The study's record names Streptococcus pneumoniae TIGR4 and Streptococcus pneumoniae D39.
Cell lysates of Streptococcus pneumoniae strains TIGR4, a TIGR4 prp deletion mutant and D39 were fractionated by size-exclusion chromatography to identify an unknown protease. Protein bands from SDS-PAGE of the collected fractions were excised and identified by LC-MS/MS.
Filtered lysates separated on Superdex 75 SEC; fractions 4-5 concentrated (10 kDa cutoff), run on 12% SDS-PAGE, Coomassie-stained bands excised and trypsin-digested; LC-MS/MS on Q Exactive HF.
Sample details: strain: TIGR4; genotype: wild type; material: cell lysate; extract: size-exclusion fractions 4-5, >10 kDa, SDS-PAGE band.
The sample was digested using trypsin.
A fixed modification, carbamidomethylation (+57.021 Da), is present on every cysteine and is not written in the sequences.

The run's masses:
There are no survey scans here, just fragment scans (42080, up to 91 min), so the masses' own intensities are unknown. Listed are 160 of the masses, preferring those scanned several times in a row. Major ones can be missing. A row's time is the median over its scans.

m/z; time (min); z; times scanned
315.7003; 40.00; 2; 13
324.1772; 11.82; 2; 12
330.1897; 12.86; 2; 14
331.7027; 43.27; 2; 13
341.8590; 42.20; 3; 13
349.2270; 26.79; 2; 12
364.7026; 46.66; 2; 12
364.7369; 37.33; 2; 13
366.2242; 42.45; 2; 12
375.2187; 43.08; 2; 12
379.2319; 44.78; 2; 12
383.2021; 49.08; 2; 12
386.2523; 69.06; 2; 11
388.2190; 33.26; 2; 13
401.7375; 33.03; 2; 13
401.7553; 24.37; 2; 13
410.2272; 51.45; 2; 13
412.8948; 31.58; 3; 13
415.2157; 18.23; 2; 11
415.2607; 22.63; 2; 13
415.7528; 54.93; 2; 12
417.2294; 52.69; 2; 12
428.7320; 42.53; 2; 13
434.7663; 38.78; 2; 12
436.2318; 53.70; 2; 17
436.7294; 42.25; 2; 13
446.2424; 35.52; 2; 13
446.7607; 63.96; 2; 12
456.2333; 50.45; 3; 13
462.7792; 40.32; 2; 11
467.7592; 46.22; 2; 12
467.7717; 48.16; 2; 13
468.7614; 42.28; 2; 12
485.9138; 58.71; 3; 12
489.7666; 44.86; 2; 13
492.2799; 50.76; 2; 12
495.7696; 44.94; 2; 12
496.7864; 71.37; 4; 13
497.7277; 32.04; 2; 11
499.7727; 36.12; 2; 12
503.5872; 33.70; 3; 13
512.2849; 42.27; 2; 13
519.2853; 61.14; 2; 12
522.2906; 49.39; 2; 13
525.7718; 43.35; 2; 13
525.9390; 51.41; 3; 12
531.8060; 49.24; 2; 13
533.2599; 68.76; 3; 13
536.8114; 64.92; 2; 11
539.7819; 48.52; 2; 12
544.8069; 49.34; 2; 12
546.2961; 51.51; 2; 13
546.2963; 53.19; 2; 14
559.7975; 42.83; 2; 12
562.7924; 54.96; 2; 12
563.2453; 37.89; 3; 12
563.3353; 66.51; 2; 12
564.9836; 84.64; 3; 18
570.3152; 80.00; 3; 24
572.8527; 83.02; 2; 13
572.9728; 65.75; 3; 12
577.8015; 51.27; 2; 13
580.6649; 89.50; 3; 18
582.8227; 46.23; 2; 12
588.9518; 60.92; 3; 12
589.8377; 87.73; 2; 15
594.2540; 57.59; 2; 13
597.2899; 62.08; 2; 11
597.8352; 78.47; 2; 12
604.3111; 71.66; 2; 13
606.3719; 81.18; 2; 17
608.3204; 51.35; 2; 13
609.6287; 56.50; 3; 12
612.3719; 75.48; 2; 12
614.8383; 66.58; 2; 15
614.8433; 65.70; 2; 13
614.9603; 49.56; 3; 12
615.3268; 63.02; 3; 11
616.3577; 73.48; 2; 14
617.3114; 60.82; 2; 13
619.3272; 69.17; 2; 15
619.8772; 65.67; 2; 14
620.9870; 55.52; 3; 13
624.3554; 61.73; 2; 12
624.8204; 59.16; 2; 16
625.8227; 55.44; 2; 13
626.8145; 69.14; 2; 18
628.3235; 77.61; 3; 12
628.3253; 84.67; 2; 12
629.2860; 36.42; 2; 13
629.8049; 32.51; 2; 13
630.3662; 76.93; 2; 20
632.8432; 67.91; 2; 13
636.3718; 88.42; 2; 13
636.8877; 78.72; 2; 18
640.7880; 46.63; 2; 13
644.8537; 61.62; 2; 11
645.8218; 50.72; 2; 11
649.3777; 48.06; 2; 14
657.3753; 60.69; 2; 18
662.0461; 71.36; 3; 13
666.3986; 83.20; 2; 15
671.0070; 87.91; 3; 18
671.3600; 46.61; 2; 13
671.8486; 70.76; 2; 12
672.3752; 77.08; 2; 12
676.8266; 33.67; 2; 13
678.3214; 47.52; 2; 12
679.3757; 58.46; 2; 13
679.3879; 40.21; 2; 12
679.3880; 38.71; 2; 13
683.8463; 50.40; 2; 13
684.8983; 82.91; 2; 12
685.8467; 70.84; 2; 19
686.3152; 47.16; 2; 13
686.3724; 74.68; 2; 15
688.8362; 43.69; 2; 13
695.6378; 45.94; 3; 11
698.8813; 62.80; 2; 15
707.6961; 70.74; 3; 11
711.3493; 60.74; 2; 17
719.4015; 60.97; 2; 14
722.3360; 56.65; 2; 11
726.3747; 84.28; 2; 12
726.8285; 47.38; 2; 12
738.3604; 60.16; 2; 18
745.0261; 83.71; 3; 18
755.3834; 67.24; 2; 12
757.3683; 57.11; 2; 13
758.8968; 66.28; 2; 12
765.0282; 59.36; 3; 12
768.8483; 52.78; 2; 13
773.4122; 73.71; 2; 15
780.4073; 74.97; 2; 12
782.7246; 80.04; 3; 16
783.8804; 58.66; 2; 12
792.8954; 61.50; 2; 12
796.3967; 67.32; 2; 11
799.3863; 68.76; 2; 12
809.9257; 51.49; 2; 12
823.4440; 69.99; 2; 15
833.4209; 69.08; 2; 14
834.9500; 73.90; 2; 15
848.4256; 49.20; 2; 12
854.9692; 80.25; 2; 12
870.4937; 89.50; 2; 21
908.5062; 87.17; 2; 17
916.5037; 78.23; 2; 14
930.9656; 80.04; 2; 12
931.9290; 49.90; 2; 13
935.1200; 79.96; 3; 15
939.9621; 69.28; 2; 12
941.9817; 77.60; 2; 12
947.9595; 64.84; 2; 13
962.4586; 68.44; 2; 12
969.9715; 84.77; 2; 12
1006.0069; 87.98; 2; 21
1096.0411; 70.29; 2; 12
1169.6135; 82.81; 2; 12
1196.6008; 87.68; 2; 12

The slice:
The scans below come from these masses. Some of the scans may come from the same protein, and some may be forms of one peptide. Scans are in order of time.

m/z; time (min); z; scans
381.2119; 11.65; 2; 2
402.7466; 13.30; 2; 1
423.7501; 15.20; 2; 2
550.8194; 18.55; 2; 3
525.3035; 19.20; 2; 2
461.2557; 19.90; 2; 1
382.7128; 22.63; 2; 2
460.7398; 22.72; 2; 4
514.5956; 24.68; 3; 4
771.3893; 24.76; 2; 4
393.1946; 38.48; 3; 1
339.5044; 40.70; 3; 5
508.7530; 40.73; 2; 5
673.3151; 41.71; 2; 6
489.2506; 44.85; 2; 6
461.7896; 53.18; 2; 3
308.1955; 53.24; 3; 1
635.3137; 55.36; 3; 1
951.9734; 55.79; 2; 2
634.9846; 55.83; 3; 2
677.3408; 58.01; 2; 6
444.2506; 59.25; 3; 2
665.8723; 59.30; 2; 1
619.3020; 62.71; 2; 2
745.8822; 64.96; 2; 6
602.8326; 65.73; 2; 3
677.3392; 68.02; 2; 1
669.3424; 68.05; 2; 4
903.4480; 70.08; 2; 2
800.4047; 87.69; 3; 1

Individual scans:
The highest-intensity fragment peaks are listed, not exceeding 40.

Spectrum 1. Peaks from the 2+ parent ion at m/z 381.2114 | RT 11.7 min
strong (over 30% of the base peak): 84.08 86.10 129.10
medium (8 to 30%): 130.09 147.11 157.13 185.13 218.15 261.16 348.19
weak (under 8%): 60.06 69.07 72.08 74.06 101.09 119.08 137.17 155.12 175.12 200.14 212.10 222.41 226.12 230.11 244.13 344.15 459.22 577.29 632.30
Fragment ions: 74.06 [T immonium] | 84.08 [K-NH3 immonium] | 86.10 [L/I immonium] | 129.10 [y1-H2O] | 130.09 [y1-NH3] | 147.11 [y1] | 157.13 [a2] | 185.13 [b2] | 230.11 [y4-NH3++] | 244.13 [y2-NH3] | 261.16 [y2] | 348.19 [y3] | 459.22 [y4-NH3] | 577.29 [y5]
Suggested sequence: IATQSNK
Reliability: 95%
From: Aminopeptidase PepS (pepS, A0A0H2ZQA9)

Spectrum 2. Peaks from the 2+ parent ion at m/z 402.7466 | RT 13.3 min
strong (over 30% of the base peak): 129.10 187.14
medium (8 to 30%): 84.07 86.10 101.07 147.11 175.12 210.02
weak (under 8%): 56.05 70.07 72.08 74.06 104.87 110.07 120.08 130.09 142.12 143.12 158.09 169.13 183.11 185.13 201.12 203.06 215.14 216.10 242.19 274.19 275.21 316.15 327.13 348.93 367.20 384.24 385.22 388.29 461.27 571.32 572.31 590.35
Fragment ions: 74.06 [a1] | 86.10 [L/I immonium] | 147.11 [y1] | 183.11 [internal IS-H2O] | 187.14 [a2] | 201.12 [internal IS] | 203.06 [internal SD] | 215.14 [b2] | 242.19 [internal LK] | 275.21 [y2] | 316.15 [internal ISD] | 388.29 [y3] | 590.35 [y5]
Suggested sequence: TISDLKK
Reliability: 85%
From: Ergothioneine transporter EgtUBC (egtUBC, A0A0H2ZQB9)

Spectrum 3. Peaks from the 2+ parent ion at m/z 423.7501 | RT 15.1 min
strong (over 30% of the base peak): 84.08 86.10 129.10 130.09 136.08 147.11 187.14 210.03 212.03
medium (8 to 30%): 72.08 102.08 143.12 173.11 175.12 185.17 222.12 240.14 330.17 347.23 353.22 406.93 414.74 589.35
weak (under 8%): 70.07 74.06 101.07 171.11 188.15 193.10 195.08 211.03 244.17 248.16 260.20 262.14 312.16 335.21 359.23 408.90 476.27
Fragment ions: 86.10 [L/I immonium] | 129.10 [y1-H2O] | 147.11 [y1] | 240.14 [b2-H2O] | 260.20 [y2] | 312.16 [internal LES-H2O] | 330.17 [internal LES] | 347.23 [y3] | 353.22 [b3-H2O] | 359.23 [y6++] | 414.74 [prec-H2O++] | 476.27 [y4]
Suggested sequence: EKLESIK
Reliability: 90%

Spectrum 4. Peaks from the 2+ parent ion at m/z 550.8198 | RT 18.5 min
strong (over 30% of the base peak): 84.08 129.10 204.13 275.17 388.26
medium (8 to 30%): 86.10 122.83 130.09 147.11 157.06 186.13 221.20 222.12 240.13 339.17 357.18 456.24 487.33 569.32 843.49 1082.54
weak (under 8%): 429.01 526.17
Fragment ions: 84.08 [K-NH3 immonium] | 86.10 [L/I immonium] | 129.10 [y1-H2O] | 130.09 [y1-NH3] | 147.11 [y1] | 204.13 [y2] | 240.13 [b2-H2O] | 275.17 [y3] | 388.26 [y4] | 487.33 [y5] | 843.49 [y8]
Suggested sequence: EKENLVIAGK
Reliability: 90%
Runners-up: EKENVIIAGK, probability 10%
The fragments do not clearly separate these candidates.
From: a variant or close relative of Ergothioneine transporter EgtUBC (egtUBC, A0A0H2ZQB9)

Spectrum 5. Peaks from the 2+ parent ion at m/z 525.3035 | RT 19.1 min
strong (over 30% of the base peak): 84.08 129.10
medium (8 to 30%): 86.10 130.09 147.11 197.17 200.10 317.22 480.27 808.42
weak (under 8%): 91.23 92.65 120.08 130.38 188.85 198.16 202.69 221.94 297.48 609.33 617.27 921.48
Fragment ions: 84.08 [K-NH3 immonium] | 86.10 [L/I immonium] | 129.10 [y1-H2O] | 130.09 [y1-NH3] | 147.11 [y1] | 317.22 [y3] | 480.27 [y4] | 609.33 [y5] | 808.42 [y7]
Suggested sequence: KIAQEYGLK
Reliability: 99%
From: Ergothioneine transporter EgtUBC (egtUBC, A0A0H2ZQB9)

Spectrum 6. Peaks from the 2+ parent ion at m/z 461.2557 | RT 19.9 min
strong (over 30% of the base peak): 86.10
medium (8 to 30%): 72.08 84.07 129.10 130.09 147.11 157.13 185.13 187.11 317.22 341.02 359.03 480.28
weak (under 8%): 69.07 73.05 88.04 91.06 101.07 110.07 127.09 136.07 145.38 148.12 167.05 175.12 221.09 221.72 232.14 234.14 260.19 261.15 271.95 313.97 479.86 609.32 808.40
Relative to scan 5, this peptide measures about 128.10 Da lighter. Shared peaks include scan 5's y1, y3, y4 and y5.
Fragment ions: 86.10 [L/I immonium] | 101.07 [Q immonium] | 129.10 [y1-H2O] | 130.09 [y1-NH3] | 136.07 [Y immonium] | 147.11 [y1] | 157.13 [a2] | 185.13 [b2] | 221.09 [internal YG] | 260.19 [y2] | 317.22 [y3] | 480.28 [y4] | 609.32 [y5]
Suggested sequence: IAQEYGLK
Reliability: 99%
From: Ergothioneine transporter EgtUBC (egtUBC, A0A0H2ZQB9)

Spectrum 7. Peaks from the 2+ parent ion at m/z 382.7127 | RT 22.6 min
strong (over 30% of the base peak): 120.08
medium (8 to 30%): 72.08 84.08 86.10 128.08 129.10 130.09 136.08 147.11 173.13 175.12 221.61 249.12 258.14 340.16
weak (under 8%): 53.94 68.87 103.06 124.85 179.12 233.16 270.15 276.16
Fragment ions: no ion series assigned
Suggested sequence: no reliable match

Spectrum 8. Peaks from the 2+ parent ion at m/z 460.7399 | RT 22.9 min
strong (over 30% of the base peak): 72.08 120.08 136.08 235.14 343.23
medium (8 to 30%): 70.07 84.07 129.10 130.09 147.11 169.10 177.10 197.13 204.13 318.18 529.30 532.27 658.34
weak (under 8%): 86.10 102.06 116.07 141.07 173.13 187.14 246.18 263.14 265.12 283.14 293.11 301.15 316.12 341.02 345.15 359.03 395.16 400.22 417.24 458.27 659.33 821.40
Fragment ions: 70.07 [P immonium] | 72.08 [V immonium] | 102.06 [E immonium] | 130.09 [y1-NH3] | 136.08 [Y immonium] | 147.11 [y1] | 197.13 [internal PV] | 235.14 [a2] | 246.18 [y2] | 263.14 [b2] | 265.12 [internal YE-CO] | 293.11 [internal YE] | 316.12 [internal EAD] | 343.23 [y3] | 458.27 [y4] | 529.30 [y5] | 658.34 [y6] | 821.40 [y7]
Suggested sequence: VYEADPVK
Reliability: 99%
From: Aminopeptidase PepS (pepS, A0A0H2ZQA9)

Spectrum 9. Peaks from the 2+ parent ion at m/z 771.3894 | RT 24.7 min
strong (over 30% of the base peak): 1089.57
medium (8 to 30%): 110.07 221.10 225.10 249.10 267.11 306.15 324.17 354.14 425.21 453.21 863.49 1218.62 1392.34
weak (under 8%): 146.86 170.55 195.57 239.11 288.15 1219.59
Fragment ions: 110.07 [H immonium] | 225.10 [internal SH] | 239.11 [internal HE-CO] | 267.11 [internal HE] | 306.15 [b3-H2O] | 324.17 [b3] | 425.21 [a4] | 453.21 [b4] | 1089.57 [y9] | 1218.62 [y10]
Suggested sequence: VSHEPEQVYQVAR
Reliability: 90%
From: Ergothioneine transporter EgtUBC (egtUBC, A0A0H2ZQB9)

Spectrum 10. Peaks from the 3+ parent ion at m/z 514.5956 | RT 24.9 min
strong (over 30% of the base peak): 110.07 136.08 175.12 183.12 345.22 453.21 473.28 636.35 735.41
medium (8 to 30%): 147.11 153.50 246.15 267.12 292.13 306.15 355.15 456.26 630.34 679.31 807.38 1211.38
Fragment ions: 110.07 [H immonium] | 136.08 [Y immonium] | 175.12 [y1] | 246.15 [y2] | 292.13 [internal YQ] | 306.15 [b3-H2O] | 345.22 [y3] | 453.21 [b4] | 456.26 [y4-NH3] | 473.28 [y4] | 636.35 [y5] | 679.31 [b6] | 735.41 [y6]
Suggested sequence: VSHEPEQVYQVAR
Reliability: 99%
From: Ergothioneine transporter EgtUBC (egtUBC, A0A0H2ZQB9)

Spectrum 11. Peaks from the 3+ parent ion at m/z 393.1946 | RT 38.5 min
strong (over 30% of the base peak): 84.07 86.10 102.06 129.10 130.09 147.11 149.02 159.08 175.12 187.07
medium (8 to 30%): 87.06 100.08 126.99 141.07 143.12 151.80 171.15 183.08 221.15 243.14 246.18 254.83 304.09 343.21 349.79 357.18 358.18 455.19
Fragment ions: no ion series assigned
Suggested sequence: not identified

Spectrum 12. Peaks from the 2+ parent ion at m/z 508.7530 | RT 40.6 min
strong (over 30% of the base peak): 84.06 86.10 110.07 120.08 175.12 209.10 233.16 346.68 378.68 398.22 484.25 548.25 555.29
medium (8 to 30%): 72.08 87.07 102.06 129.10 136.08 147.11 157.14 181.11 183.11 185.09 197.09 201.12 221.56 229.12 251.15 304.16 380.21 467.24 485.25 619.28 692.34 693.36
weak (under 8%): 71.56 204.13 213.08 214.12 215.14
Fragment ions: 86.10 [L/I immonium] | 102.06 [E immonium] | 110.07 [H immonium] | 120.08 [F immonium] | 175.12 [y1] | 181.11 [internal HA-CO] | 209.10 [internal HA] | 233.16 [a2] | 251.15 [internal LH] | 304.16 [y2] | 346.68 [y6-CH4SO++] | 378.68 [y6++] | 380.21 [b3-H2O] | 398.22 [b3] | 484.25 [y4-CH4SO] | 548.25 [y4] | 555.29 [y5-CH4SO] | 619.28 [y5] | 692.34 [y6-CH4SO]
Suggested sequence: FLHAPM(+15.99)ER
Reliability: 99%
From: Aminopeptidase PepS (pepS, A0A0H2ZQA9)

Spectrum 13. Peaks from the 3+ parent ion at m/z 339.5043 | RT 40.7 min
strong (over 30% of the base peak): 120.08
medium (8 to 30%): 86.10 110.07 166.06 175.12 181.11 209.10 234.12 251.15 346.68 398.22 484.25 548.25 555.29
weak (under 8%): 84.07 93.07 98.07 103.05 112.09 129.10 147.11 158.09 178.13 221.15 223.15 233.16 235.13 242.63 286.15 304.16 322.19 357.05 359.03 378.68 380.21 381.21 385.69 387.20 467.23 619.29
Same neutral mass as scan 12, in a different charge state and at about the same time. Recurring here: that scan's b3, y1, y2, y4, y5 and y6++.
Fragment ions: 86.10 [L/I immonium] | 110.07 [H immonium] | 112.09 [R-NH3 immonium] | 120.08 [F immonium] | 158.09 [y1-NH3] | 175.12 [y1] | 181.11 [internal HA-CO] | 209.10 [internal HA] | 223.15 [internal LH-CO] | 233.16 [a2] | 235.13 [b4++] | 251.15 [internal LH] | 286.15 [y2-H2O] | 304.16 [y2] | 322.19 [internal LHA] | 346.68 [y6-CH4SO++] | 378.68 [y6++] | 380.21 [b3-H2O] | 387.20 [y3-CH4SO] | 398.22 [b3] | 484.25 [y4-CH4SO] | 548.25 [y4] | 555.29 [y5-CH4SO] | 619.29 [y5]
Suggested sequence: FLHAPM(+15.99)ER
Reliability: 99%
From: Aminopeptidase PepS (pepS, A0A0H2ZQA9)

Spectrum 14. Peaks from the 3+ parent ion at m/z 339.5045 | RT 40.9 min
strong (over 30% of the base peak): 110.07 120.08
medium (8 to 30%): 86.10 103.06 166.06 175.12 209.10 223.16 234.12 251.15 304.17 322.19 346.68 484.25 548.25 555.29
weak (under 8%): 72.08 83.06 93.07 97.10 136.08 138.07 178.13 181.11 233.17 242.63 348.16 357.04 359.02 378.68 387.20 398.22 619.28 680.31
The same neutral mass as scan 12, at another charge and at about the same time. The peaks in common include scan 12's b3, y1, y2, y4, y5 and y6++.
Fragment ions: 86.10 [L/I immonium] | 110.07 [H immonium] | 120.08 [F immonium] | 175.12 [y1] | 181.11 [internal HA-CO] | 209.10 [internal HA] | 223.16 [internal LH-CO] | 233.17 [a2] | 251.15 [internal LH] | 304.17 [y2] | 322.19 [internal LHA] | 346.68 [y6-CH4SO++] | 378.68 [y6++] | 387.20 [y3-CH4SO] | 398.22 [b3] | 484.25 [y4-CH4SO] | 548.25 [y4] | 555.29 [y5-CH4SO] | 619.28 [y5]
Suggested sequence: FLHAPM(+15.99)ER
Reliability: 99%
From: Aminopeptidase PepS (pepS, A0A0H2ZQA9)

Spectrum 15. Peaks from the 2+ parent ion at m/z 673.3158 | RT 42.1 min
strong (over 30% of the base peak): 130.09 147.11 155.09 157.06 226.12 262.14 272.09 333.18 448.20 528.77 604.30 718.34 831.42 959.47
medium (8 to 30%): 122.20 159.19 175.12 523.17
Fragment ions: 130.09 [y1-NH3] | 147.11 [y1] | 157.06 [b2-H2O] | 226.12 [internal PGA] | 262.14 [y2] | 272.09 [b3-H2O] | 333.18 [y3] | 448.20 [y4] | 528.77 [y11++] | 604.30 [y6] | 718.34 [y7] | 831.42 [y8] | 959.47 [y10]
Suggested sequence: SSDPGALNGVDADK
Reliability: 99%
From: Aminopeptidase PepS (pepS, A0A0H2ZQA9)

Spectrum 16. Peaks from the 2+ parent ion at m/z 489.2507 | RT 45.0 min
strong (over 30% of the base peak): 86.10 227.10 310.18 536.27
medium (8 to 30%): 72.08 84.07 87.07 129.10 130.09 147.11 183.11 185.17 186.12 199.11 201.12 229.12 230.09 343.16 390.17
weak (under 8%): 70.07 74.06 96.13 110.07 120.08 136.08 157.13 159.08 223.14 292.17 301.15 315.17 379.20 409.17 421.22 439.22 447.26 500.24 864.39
Fragment ions: 70.07 [P immonium] | 72.08 [V immonium] | 86.10 [L/I immonium] | 130.09 [y1-NH3] | 136.08 [Y immonium] | 147.11 [y1] | 199.11 [internal PE-CO] | 201.12 [a2] | 227.10 [internal PE] | 229.12 [b2] | 292.17 [y2-H2O] | 310.18 [y2] | 315.17 [a3] | 343.16 [b3] | 390.17 [internal PEY] | 421.22 [y3-H2O] | 439.22 [y3] | 536.27 [y4] | 864.39 [y7]
Suggested sequence: LDNVPEYK
Reliability: 99%
From: Aminopeptidase PepS (pepS, A0A0H2ZQA9)

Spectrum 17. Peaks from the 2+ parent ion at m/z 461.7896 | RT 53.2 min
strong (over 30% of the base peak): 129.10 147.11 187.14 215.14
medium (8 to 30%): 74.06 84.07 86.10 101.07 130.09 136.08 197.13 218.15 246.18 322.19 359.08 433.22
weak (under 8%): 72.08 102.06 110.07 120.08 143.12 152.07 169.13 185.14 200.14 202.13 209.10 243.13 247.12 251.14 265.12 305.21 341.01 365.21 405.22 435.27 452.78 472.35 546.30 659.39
Fragment ions: 72.08 [V immonium] | 86.10 [L/I immonium] | 102.06 [a1] | 110.07 [H immonium] | 130.09 [y1-NH3] | 147.11 [y1] | 215.14 [a2] | 243.13 [b2] | 246.18 [y2] | 305.21 [y5++] | 322.19 [internal LAH] | 433.22 [b4-H2O] | 435.27 [internal LAHL] | 452.78 [prec-H2O++] | 472.35 [y4] | 546.30 [b5-H2O] | 659.39 [b6-H2O]
Suggested sequence: ELAHLIVK
Reliability: 99%
From: Aminopeptidase PepS (pepS, A0A0H2ZQA9)

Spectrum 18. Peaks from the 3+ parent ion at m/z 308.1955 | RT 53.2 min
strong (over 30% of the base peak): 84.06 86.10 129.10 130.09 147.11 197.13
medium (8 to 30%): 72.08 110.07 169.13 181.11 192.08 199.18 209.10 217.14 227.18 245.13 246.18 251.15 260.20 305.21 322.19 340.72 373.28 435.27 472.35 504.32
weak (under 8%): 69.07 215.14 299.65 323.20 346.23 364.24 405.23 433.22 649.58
Same neutral mass as scan 17, in a different charge state and at about the same time. Shared peaks include that scan's y1, y2, y4 and y5++.
Fragment ions: 72.08 [V immonium] | 86.10 [L/I immonium] | 110.07 [H immonium] | 130.09 [y1-NH3] | 147.11 [y1] | 181.11 [internal AH-CO] | 209.10 [internal AH] | 246.18 [y2] | 251.15 [internal HL] | 305.21 [y5++] | 322.19 [internal LAH] | 340.72 [y6++] | 433.22 [b4-H2O] | 472.35 [y4]
Suggested sequence: ELAHLIVK
Reliability: 99%
From: Aminopeptidase PepS (pepS, A0A0H2ZQA9)

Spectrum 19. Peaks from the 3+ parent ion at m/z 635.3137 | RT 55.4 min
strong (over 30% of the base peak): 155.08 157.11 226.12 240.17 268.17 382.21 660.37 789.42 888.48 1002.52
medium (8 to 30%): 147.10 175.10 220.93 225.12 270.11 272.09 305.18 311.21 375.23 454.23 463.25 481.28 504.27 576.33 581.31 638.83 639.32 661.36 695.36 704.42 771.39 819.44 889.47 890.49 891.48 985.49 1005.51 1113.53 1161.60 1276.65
Fragment ions: 226.12 [internal PGA] | 270.11 [internal DPG] | 272.09 [b3-H2O] | 305.18 [y3] | 454.23 [internal PGALN(+0.98)] | 463.25 [y5] | 576.33 [y6] | 581.31 [y12++] | 638.83 [y13++] | 695.36 [y14++] | 704.42 [y7] | 819.44 [y8] | 890.49 [y9] | 1005.51 [y10] | 1161.60 [y12] | 1276.65 [y13]
Suggested sequence: SSDPGALN(+0.98)GVDADKLSASAK
Reliability: 99%
From: Aminopeptidase PepS (pepS, A0A0H2ZQA9)

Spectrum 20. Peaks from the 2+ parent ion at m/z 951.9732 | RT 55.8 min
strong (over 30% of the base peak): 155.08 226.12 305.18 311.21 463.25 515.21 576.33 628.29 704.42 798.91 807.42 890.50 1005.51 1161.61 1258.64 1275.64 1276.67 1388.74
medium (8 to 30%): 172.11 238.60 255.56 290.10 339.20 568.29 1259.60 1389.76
Against scan 19, this peptide measures about 0.99 Da lighter. Recurring here: scan 19's y3, y5, y6, y7, y9, y10 and y12. Shifted by that mass: that scan's y13 to 1275.64.
Fragment ions: 155.08 [internal PG] | 226.12 [internal PGA] | 290.10 [b3] | 305.18 [y3] | 339.20 [internal PGAL] | 463.25 [y5] | 515.21 [b6] | 576.33 [y6] | 628.29 [b7] | 704.42 [y7] | 798.91 [y17-NH3++] | 807.42 [y17++] | 890.50 [y9] | 1005.51 [y10] | 1161.61 [y12] | 1258.64 [y13-NH3] | 1275.64 [y13] | 1388.74 [y14]
Suggested sequence: SSDPGALNGVDADKLSASAK
Reliability: 99%
From: Aminopeptidase PepS (pepS, A0A0H2ZQA9)

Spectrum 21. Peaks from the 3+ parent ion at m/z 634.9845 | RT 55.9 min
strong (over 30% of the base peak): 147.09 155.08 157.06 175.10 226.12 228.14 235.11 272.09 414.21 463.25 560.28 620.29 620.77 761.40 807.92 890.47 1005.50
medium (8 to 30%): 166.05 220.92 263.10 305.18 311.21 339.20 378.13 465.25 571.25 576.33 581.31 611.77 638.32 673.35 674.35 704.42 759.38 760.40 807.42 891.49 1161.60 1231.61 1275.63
Same neutral mass as scan 20, in a different charge state and at about the same time. The peaks in common include that scan's y3, y5, y6, y7, y10, y12, y13 and y17++.
Fragment ions: 157.06 [b2-H2O] | 226.12 [internal PGA] | 272.09 [b3-H2O] | 305.18 [y3] | 339.20 [internal PGAL] | 463.25 [y5] | 576.33 [y6] | 581.31 [y12++] | 638.32 [y13++] | 704.42 [y7] | 807.42 [y17++] | 807.92 [y17++ iso1] | 890.47 [y9] | 1005.50 [y10] | 1161.60 [y12] | 1275.63 [y13]
Suggested sequence: SSDPGALNGVDADKLSASAK
Reliability: 90%
From: Aminopeptidase PepS (pepS, A0A0H2ZQA9)

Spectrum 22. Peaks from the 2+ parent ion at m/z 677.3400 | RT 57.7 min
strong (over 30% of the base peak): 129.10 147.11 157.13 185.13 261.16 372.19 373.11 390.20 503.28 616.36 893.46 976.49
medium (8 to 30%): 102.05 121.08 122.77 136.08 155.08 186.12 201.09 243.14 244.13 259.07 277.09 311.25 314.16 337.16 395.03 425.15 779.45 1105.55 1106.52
Fragment ions: 102.05 [E immonium] | 129.10 [y1-H2O] | 136.08 [Y immonium] | 147.11 [y1] | 157.13 [a2] | 185.13 [b2] | 201.09 [internal AE] | 244.13 [y2-NH3] | 261.16 [y2] | 277.09 [internal EM(+15.99)] | 372.19 [y3-H2O] | 390.20 [y3] | 425.15 [internal M(+15.99)NY] | 503.28 [y4] | 616.36 [y5] | 893.46 [y7] | 1105.55 [y9-CH4SO]
Suggested sequence: IAEM(+15.99)NYLLENK
Reliability: 99%
From: Aminopeptidase PepS (pepS, A0A0H2ZQA9)

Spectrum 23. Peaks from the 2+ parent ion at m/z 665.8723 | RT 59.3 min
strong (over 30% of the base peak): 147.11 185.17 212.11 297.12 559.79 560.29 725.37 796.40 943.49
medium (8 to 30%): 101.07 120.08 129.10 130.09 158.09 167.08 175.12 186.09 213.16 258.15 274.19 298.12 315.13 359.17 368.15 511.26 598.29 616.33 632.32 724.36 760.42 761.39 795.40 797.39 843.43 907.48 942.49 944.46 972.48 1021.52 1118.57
Fragment ions: 120.08 [F immonium] | 129.10 [y1-H2O] | 130.09 [y1-NH3] | 147.11 [y1] | 185.17 [a2] | 213.16 [b2] | 258.15 [y2-H2O] | 511.26 [y8++] | 559.79 [y9++] | 616.33 [y10++] | 632.32 [y5] | 760.42 [y6] | 907.48 [y7] | 942.49 [b8] | 1021.52 [y8] | 1118.57 [y9]
Suggested sequence: VLPNFKENLEK
Reliability: 99%
From: Aminopeptidase PepS (pepS, A0A0H2ZQA9)

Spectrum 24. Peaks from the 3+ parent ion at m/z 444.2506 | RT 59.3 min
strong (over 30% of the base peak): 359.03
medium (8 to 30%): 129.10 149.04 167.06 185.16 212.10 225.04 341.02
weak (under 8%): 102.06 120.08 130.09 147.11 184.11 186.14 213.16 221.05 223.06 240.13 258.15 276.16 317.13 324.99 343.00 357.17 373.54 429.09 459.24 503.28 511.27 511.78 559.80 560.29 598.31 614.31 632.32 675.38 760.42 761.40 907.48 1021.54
The same neutral mass as scan 23, at another charge and at about the same time. The peaks in common include scan 23's b2, y1, y5, y6, y7, y8, y8++ and y9++.
Fragment ions: 102.06 [E immonium] | 120.08 [F immonium] | 129.10 [y1-H2O] | 130.09 [y1-NH3] | 147.11 [y1] | 185.16 [a2] | 213.16 [b2] | 258.15 [y2-H2O] | 276.16 [y2] | 357.17 [internal ENL] | 503.28 [y4] | 511.27 [y8++] | 559.80 [y9++] | 614.31 [y5-H2O] | 632.32 [y5] | 760.42 [y6] | 907.48 [y7] | 1021.54 [y8]
Suggested sequence: VLPNFKENLEK
Reliability: 99%
From: Aminopeptidase PepS (pepS, A0A0H2ZQA9)

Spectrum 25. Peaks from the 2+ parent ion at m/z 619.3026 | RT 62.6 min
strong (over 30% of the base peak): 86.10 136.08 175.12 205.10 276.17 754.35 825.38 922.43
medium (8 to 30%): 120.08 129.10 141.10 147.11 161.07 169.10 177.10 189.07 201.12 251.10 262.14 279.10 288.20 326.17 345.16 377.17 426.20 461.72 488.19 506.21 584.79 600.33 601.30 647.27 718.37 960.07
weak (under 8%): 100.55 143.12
Fragment ions: 86.10 [L/I immonium] | 129.10 [y1-H2O] | 136.08 [Y immonium] | 147.11 [y1] | 251.10 [a2] | 262.14 [y2] | 279.10 [b2] | 377.17 [y3] | 506.21 [y4] | 601.30 [b5-H2O] | 718.37 [y6]
Suggested sequence: YDLQVLEDDK
Reliability: 99%
From: Ergothioneine transporter EgtUBC (egtUBC, A0A0H2ZQB9)

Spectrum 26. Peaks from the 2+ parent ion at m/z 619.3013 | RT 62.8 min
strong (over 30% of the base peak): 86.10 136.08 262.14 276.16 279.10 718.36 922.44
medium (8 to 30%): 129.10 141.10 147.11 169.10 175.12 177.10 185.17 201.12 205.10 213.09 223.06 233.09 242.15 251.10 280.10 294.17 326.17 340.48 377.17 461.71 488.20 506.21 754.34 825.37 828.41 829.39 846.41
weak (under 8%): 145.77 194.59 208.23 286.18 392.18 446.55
Same precursor as scan 25 and at about the same time. The peaks in common include that scan's b2, y1, y2, y3, y4 and y6.
Fragment ions: 86.10 [L/I immonium] | 129.10 [y1-H2O] | 136.08 [Y immonium] | 147.11 [y1] | 242.15 [internal LQ] | 251.10 [a2] | 262.14 [y2] | 279.10 [b2] | 377.17 [y3] | 392.18 [b3] | 488.20 [y4-H2O] | 506.21 [y4] | 718.36 [y6] | 828.41 [y7-H2O] | 829.39 [y7-NH3] | 846.41 [y7]
Suggested sequence: YDLQVLEDDK
Reliability: 99%
From: Ergothioneine transporter EgtUBC (egtUBC, A0A0H2ZQB9)

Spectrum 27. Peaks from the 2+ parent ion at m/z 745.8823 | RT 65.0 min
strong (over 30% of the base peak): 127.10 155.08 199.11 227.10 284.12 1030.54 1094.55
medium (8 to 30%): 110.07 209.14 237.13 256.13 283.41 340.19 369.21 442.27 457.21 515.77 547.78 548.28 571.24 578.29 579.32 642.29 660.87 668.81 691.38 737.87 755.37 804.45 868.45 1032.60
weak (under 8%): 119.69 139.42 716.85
Fragment ions: 457.21 [y3] | 547.78 [y9++] | 571.24 [y4] | 578.29 [y5-CH4SO] | 642.29 [y5] | 691.38 [y6-CH4SO] | 755.37 [y6] | 804.45 [y7-CH4SO] | 868.45 [y7] | 1094.55 [y9]
Suggested sequence: IGPEPEILANM(+15.99)YK
Reliability: 75%
Runners-up: LGPEPEILANM(+15.99)YK, probability 15%
These differ only by I and L, which have the same mass.
From: Ergothioneine transporter EgtUBC (egtUBC, A0A0H2ZQB9)

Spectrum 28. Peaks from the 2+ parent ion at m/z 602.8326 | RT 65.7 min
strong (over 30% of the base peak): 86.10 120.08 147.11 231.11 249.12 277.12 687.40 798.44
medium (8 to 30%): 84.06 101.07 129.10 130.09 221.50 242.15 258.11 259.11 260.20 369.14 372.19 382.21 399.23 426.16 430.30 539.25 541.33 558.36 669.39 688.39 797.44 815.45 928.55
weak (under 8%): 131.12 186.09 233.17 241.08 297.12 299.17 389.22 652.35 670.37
Fragment ions: 86.10 [L/I immonium] | 101.07 [Q immonium] | 120.08 [F immonium] | 129.10 [y1-H2O] | 130.09 [y1-NH3] | 147.11 [y1] | 186.09 [internal QG] | 242.15 [internal LQ] | 249.12 [a2] | 258.11 [internal QE] | 259.11 [b2-H2O] | 260.20 [y2] | 277.12 [b2] | 299.17 [internal QGL] | 372.19 [b3-H2O] | 389.22 [internal FLQ] | 399.23 [y7-H2O++] | 430.30 [y4] | 541.33 [y5-NH3] | 558.36 [y5] | 669.39 [y6-H2O] | 670.37 [y6-NH3] | 687.40 [y6] | 797.44 [y7-H2O] | 798.44 [y7-NH3] | 815.45 [y7] | 928.55 [y8]
Suggested sequence: EFLQEQGLLK
Reliability: 99%
From: Ergothioneine transporter EgtUBC (egtUBC, A0A0H2ZQB9)

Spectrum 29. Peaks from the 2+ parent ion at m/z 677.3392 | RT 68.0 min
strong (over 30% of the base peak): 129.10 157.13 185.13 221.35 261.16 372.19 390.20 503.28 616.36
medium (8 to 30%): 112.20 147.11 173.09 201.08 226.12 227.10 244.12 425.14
Same precursor as scan 22, but 10 min later. Shared peaks include that scan's b2, y1, y2, y3, y4 and y5.
Fragment ions: 129.10 [y1-H2O] | 147.11 [y1] | 157.13 [a2] | 173.09 [internal AE-CO] | 185.13 [b2] | 201.08 [internal AE] | 261.16 [y2] | 372.19 [y3-H2O] | 390.20 [y3] | 425.14 [internal M(+15.99)NY] | 503.28 [y4] | 616.36 [y5]
Suggested sequence: IAEM(+15.99)NYLLENK
Reliability: 99%
From: Aminopeptidase PepS (pepS, A0A0H2ZQA9)

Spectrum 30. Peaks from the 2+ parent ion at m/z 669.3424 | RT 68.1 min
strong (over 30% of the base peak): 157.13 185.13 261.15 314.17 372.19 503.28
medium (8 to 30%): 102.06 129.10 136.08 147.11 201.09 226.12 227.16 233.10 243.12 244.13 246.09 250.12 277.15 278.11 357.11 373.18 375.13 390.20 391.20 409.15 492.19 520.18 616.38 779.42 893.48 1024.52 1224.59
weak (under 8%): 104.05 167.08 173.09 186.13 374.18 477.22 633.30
Compared with scan 29, this peptide measures about 15.99 Da lighter. The peaks in common include that scan's b2, y1, y3 and y4.
Fragment ions: 102.06 [E immonium] | 104.05 [M immonium] | 129.10 [y1-H2O] | 136.08 [Y immonium] | 147.11 [y1] | 157.13 [a2] | 173.09 [internal AE-CO] | 185.13 [b2] | 201.09 [internal AE] | 244.13 [y2-NH3] | 246.09 [internal MN] | 250.12 [internal NY-CO] | 277.15 [internal YL] | 278.11 [internal NY] | 314.17 [b3] | 372.19 [y3-H2O] | 375.13 [internal EMN] | 390.20 [y3] | 391.20 [internal NYL] | 409.15 [internal MNY] | 503.28 [y4] | 616.38 [y5] | 779.42 [y6] | 893.48 [y7] | 1024.52 [y8] | 1224.59 [y10]
Suggested sequence: IAEMNYLLENK
Reliability: 99%
From: Aminopeptidase PepS (pepS, A0A0H2ZQA9)

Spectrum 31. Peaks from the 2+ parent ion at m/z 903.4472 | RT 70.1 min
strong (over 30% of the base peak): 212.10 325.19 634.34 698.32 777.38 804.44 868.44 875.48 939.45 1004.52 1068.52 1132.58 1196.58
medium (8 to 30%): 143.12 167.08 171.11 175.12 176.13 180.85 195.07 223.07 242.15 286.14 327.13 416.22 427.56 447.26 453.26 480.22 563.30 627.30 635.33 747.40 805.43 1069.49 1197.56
Fragment ions: 143.12 [a2] | 171.11 [b2] | 175.12 [y1] | 242.15 [internal AGI] | 286.14 [b3] | 325.19 [internal PNL] | 327.13 [internal DPN] | 416.22 [y4-CH4SO] | 480.22 [y4] | 627.30 [y5] | 634.34 [y6-CH4SO] | 698.32 [y6] | 868.44 [y8] | 875.48 [y9-CH4SO] | 1004.52 [y10-CH4SO] | 1068.52 [y10] | 1132.58 [y11-CH4SO] | 1196.58 [y11]
Suggested sequence: GIDPNLQEAGIAFGM(+15.99)TR
Reliability: 99%
From: a variant or close relative of Ergothioneine transporter EgtUBC (egtUBC, A0A0H2ZQB9)

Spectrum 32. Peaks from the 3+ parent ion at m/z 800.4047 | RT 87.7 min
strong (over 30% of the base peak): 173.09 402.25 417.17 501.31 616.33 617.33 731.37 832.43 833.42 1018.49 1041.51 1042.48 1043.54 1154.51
Fragment ions: 173.09 [a2] | 402.25 [y3] | 501.31 [y4] | 616.33 [y5] | 731.37 [y6] | 832.43 [y7] | 1018.49 [y8] | 1041.51 [b10]
Suggested sequence: EAYALGAHEVIVQWTDDVINR
Reliability: 90%
From: Aminopeptidase PepS (pepS, A0A0H2ZQA9)

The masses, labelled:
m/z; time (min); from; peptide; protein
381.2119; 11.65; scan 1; IATQSNK; pepS
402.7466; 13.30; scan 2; TISDLKK; egtUBC
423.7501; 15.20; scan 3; EKLESIK; -
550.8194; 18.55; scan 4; EKENLVIAGK; a variant or close relative of egtUBC
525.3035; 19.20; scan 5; KIAQEYGLK; egtUBC
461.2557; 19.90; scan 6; IAQEYGLK; egtUBC
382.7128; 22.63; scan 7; no label; -
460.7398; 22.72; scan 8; VYEADPVK; pepS
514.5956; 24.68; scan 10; VSHEPEQVYQVAR; egtUBC
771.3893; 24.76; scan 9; VSHEPEQVYQVAR; egtUBC
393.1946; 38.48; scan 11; no label; -
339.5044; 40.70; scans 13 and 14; FLHAPM(+15.99)ER; pepS
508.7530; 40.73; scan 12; FLHAPM(+15.99)ER; pepS
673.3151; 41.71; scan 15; SSDPGALNGVDADK; pepS
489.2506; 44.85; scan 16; LDNVPEYK; pepS
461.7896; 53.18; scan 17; ELAHLIVK; pepS
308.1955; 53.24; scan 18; ELAHLIVK; pepS
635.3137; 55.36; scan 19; SSDPGALN(+0.98)GVDADKLSASAK; pepS
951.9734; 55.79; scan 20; SSDPGALNGVDADKLSASAK; pepS
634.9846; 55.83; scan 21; SSDPGALNGVDADKLSASAK; pepS
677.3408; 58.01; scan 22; IAEM(+15.99)NYLLENK; pepS
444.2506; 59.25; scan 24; VLPNFKENLEK; pepS
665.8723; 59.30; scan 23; VLPNFKENLEK; pepS
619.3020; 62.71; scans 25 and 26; YDLQVLEDDK; egtUBC
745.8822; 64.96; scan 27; IGPEPEILANM(+15.99)YK (I or L uncertain); egtUBC
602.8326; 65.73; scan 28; EFLQEQGLLK; egtUBC
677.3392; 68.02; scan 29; IAEM(+15.99)NYLLENK; pepS
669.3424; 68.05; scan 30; IAEMNYLLENK; pepS
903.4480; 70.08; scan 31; GIDPNLQEAGIAFGM(+15.99)TR; a variant or close relative of egtUBC
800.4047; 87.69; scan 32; EAYALGAHEVIVQWTDDVINR; pepS

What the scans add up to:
- Scans 1, 8, 12, 13, 14, 15, 16, 17, 18, 19, 20, 21, 22, 23, 24, 29, 30 and 32: 10 peptides of Aminopeptidase PepS (pepS, A0A0H2ZQA9). These scans cover residues 2-12, 40-68, 71-97, 105-124, 135-141 and 182-189 of its 413 residues.
- Scans 2, 4, 5, 6, 9, 10, 25, 26, 27, 28 and 31: 9 peptides of Ergothioneine transporter EgtUBC (egtUBC, A0A0H2ZQB9) or of its close relatives.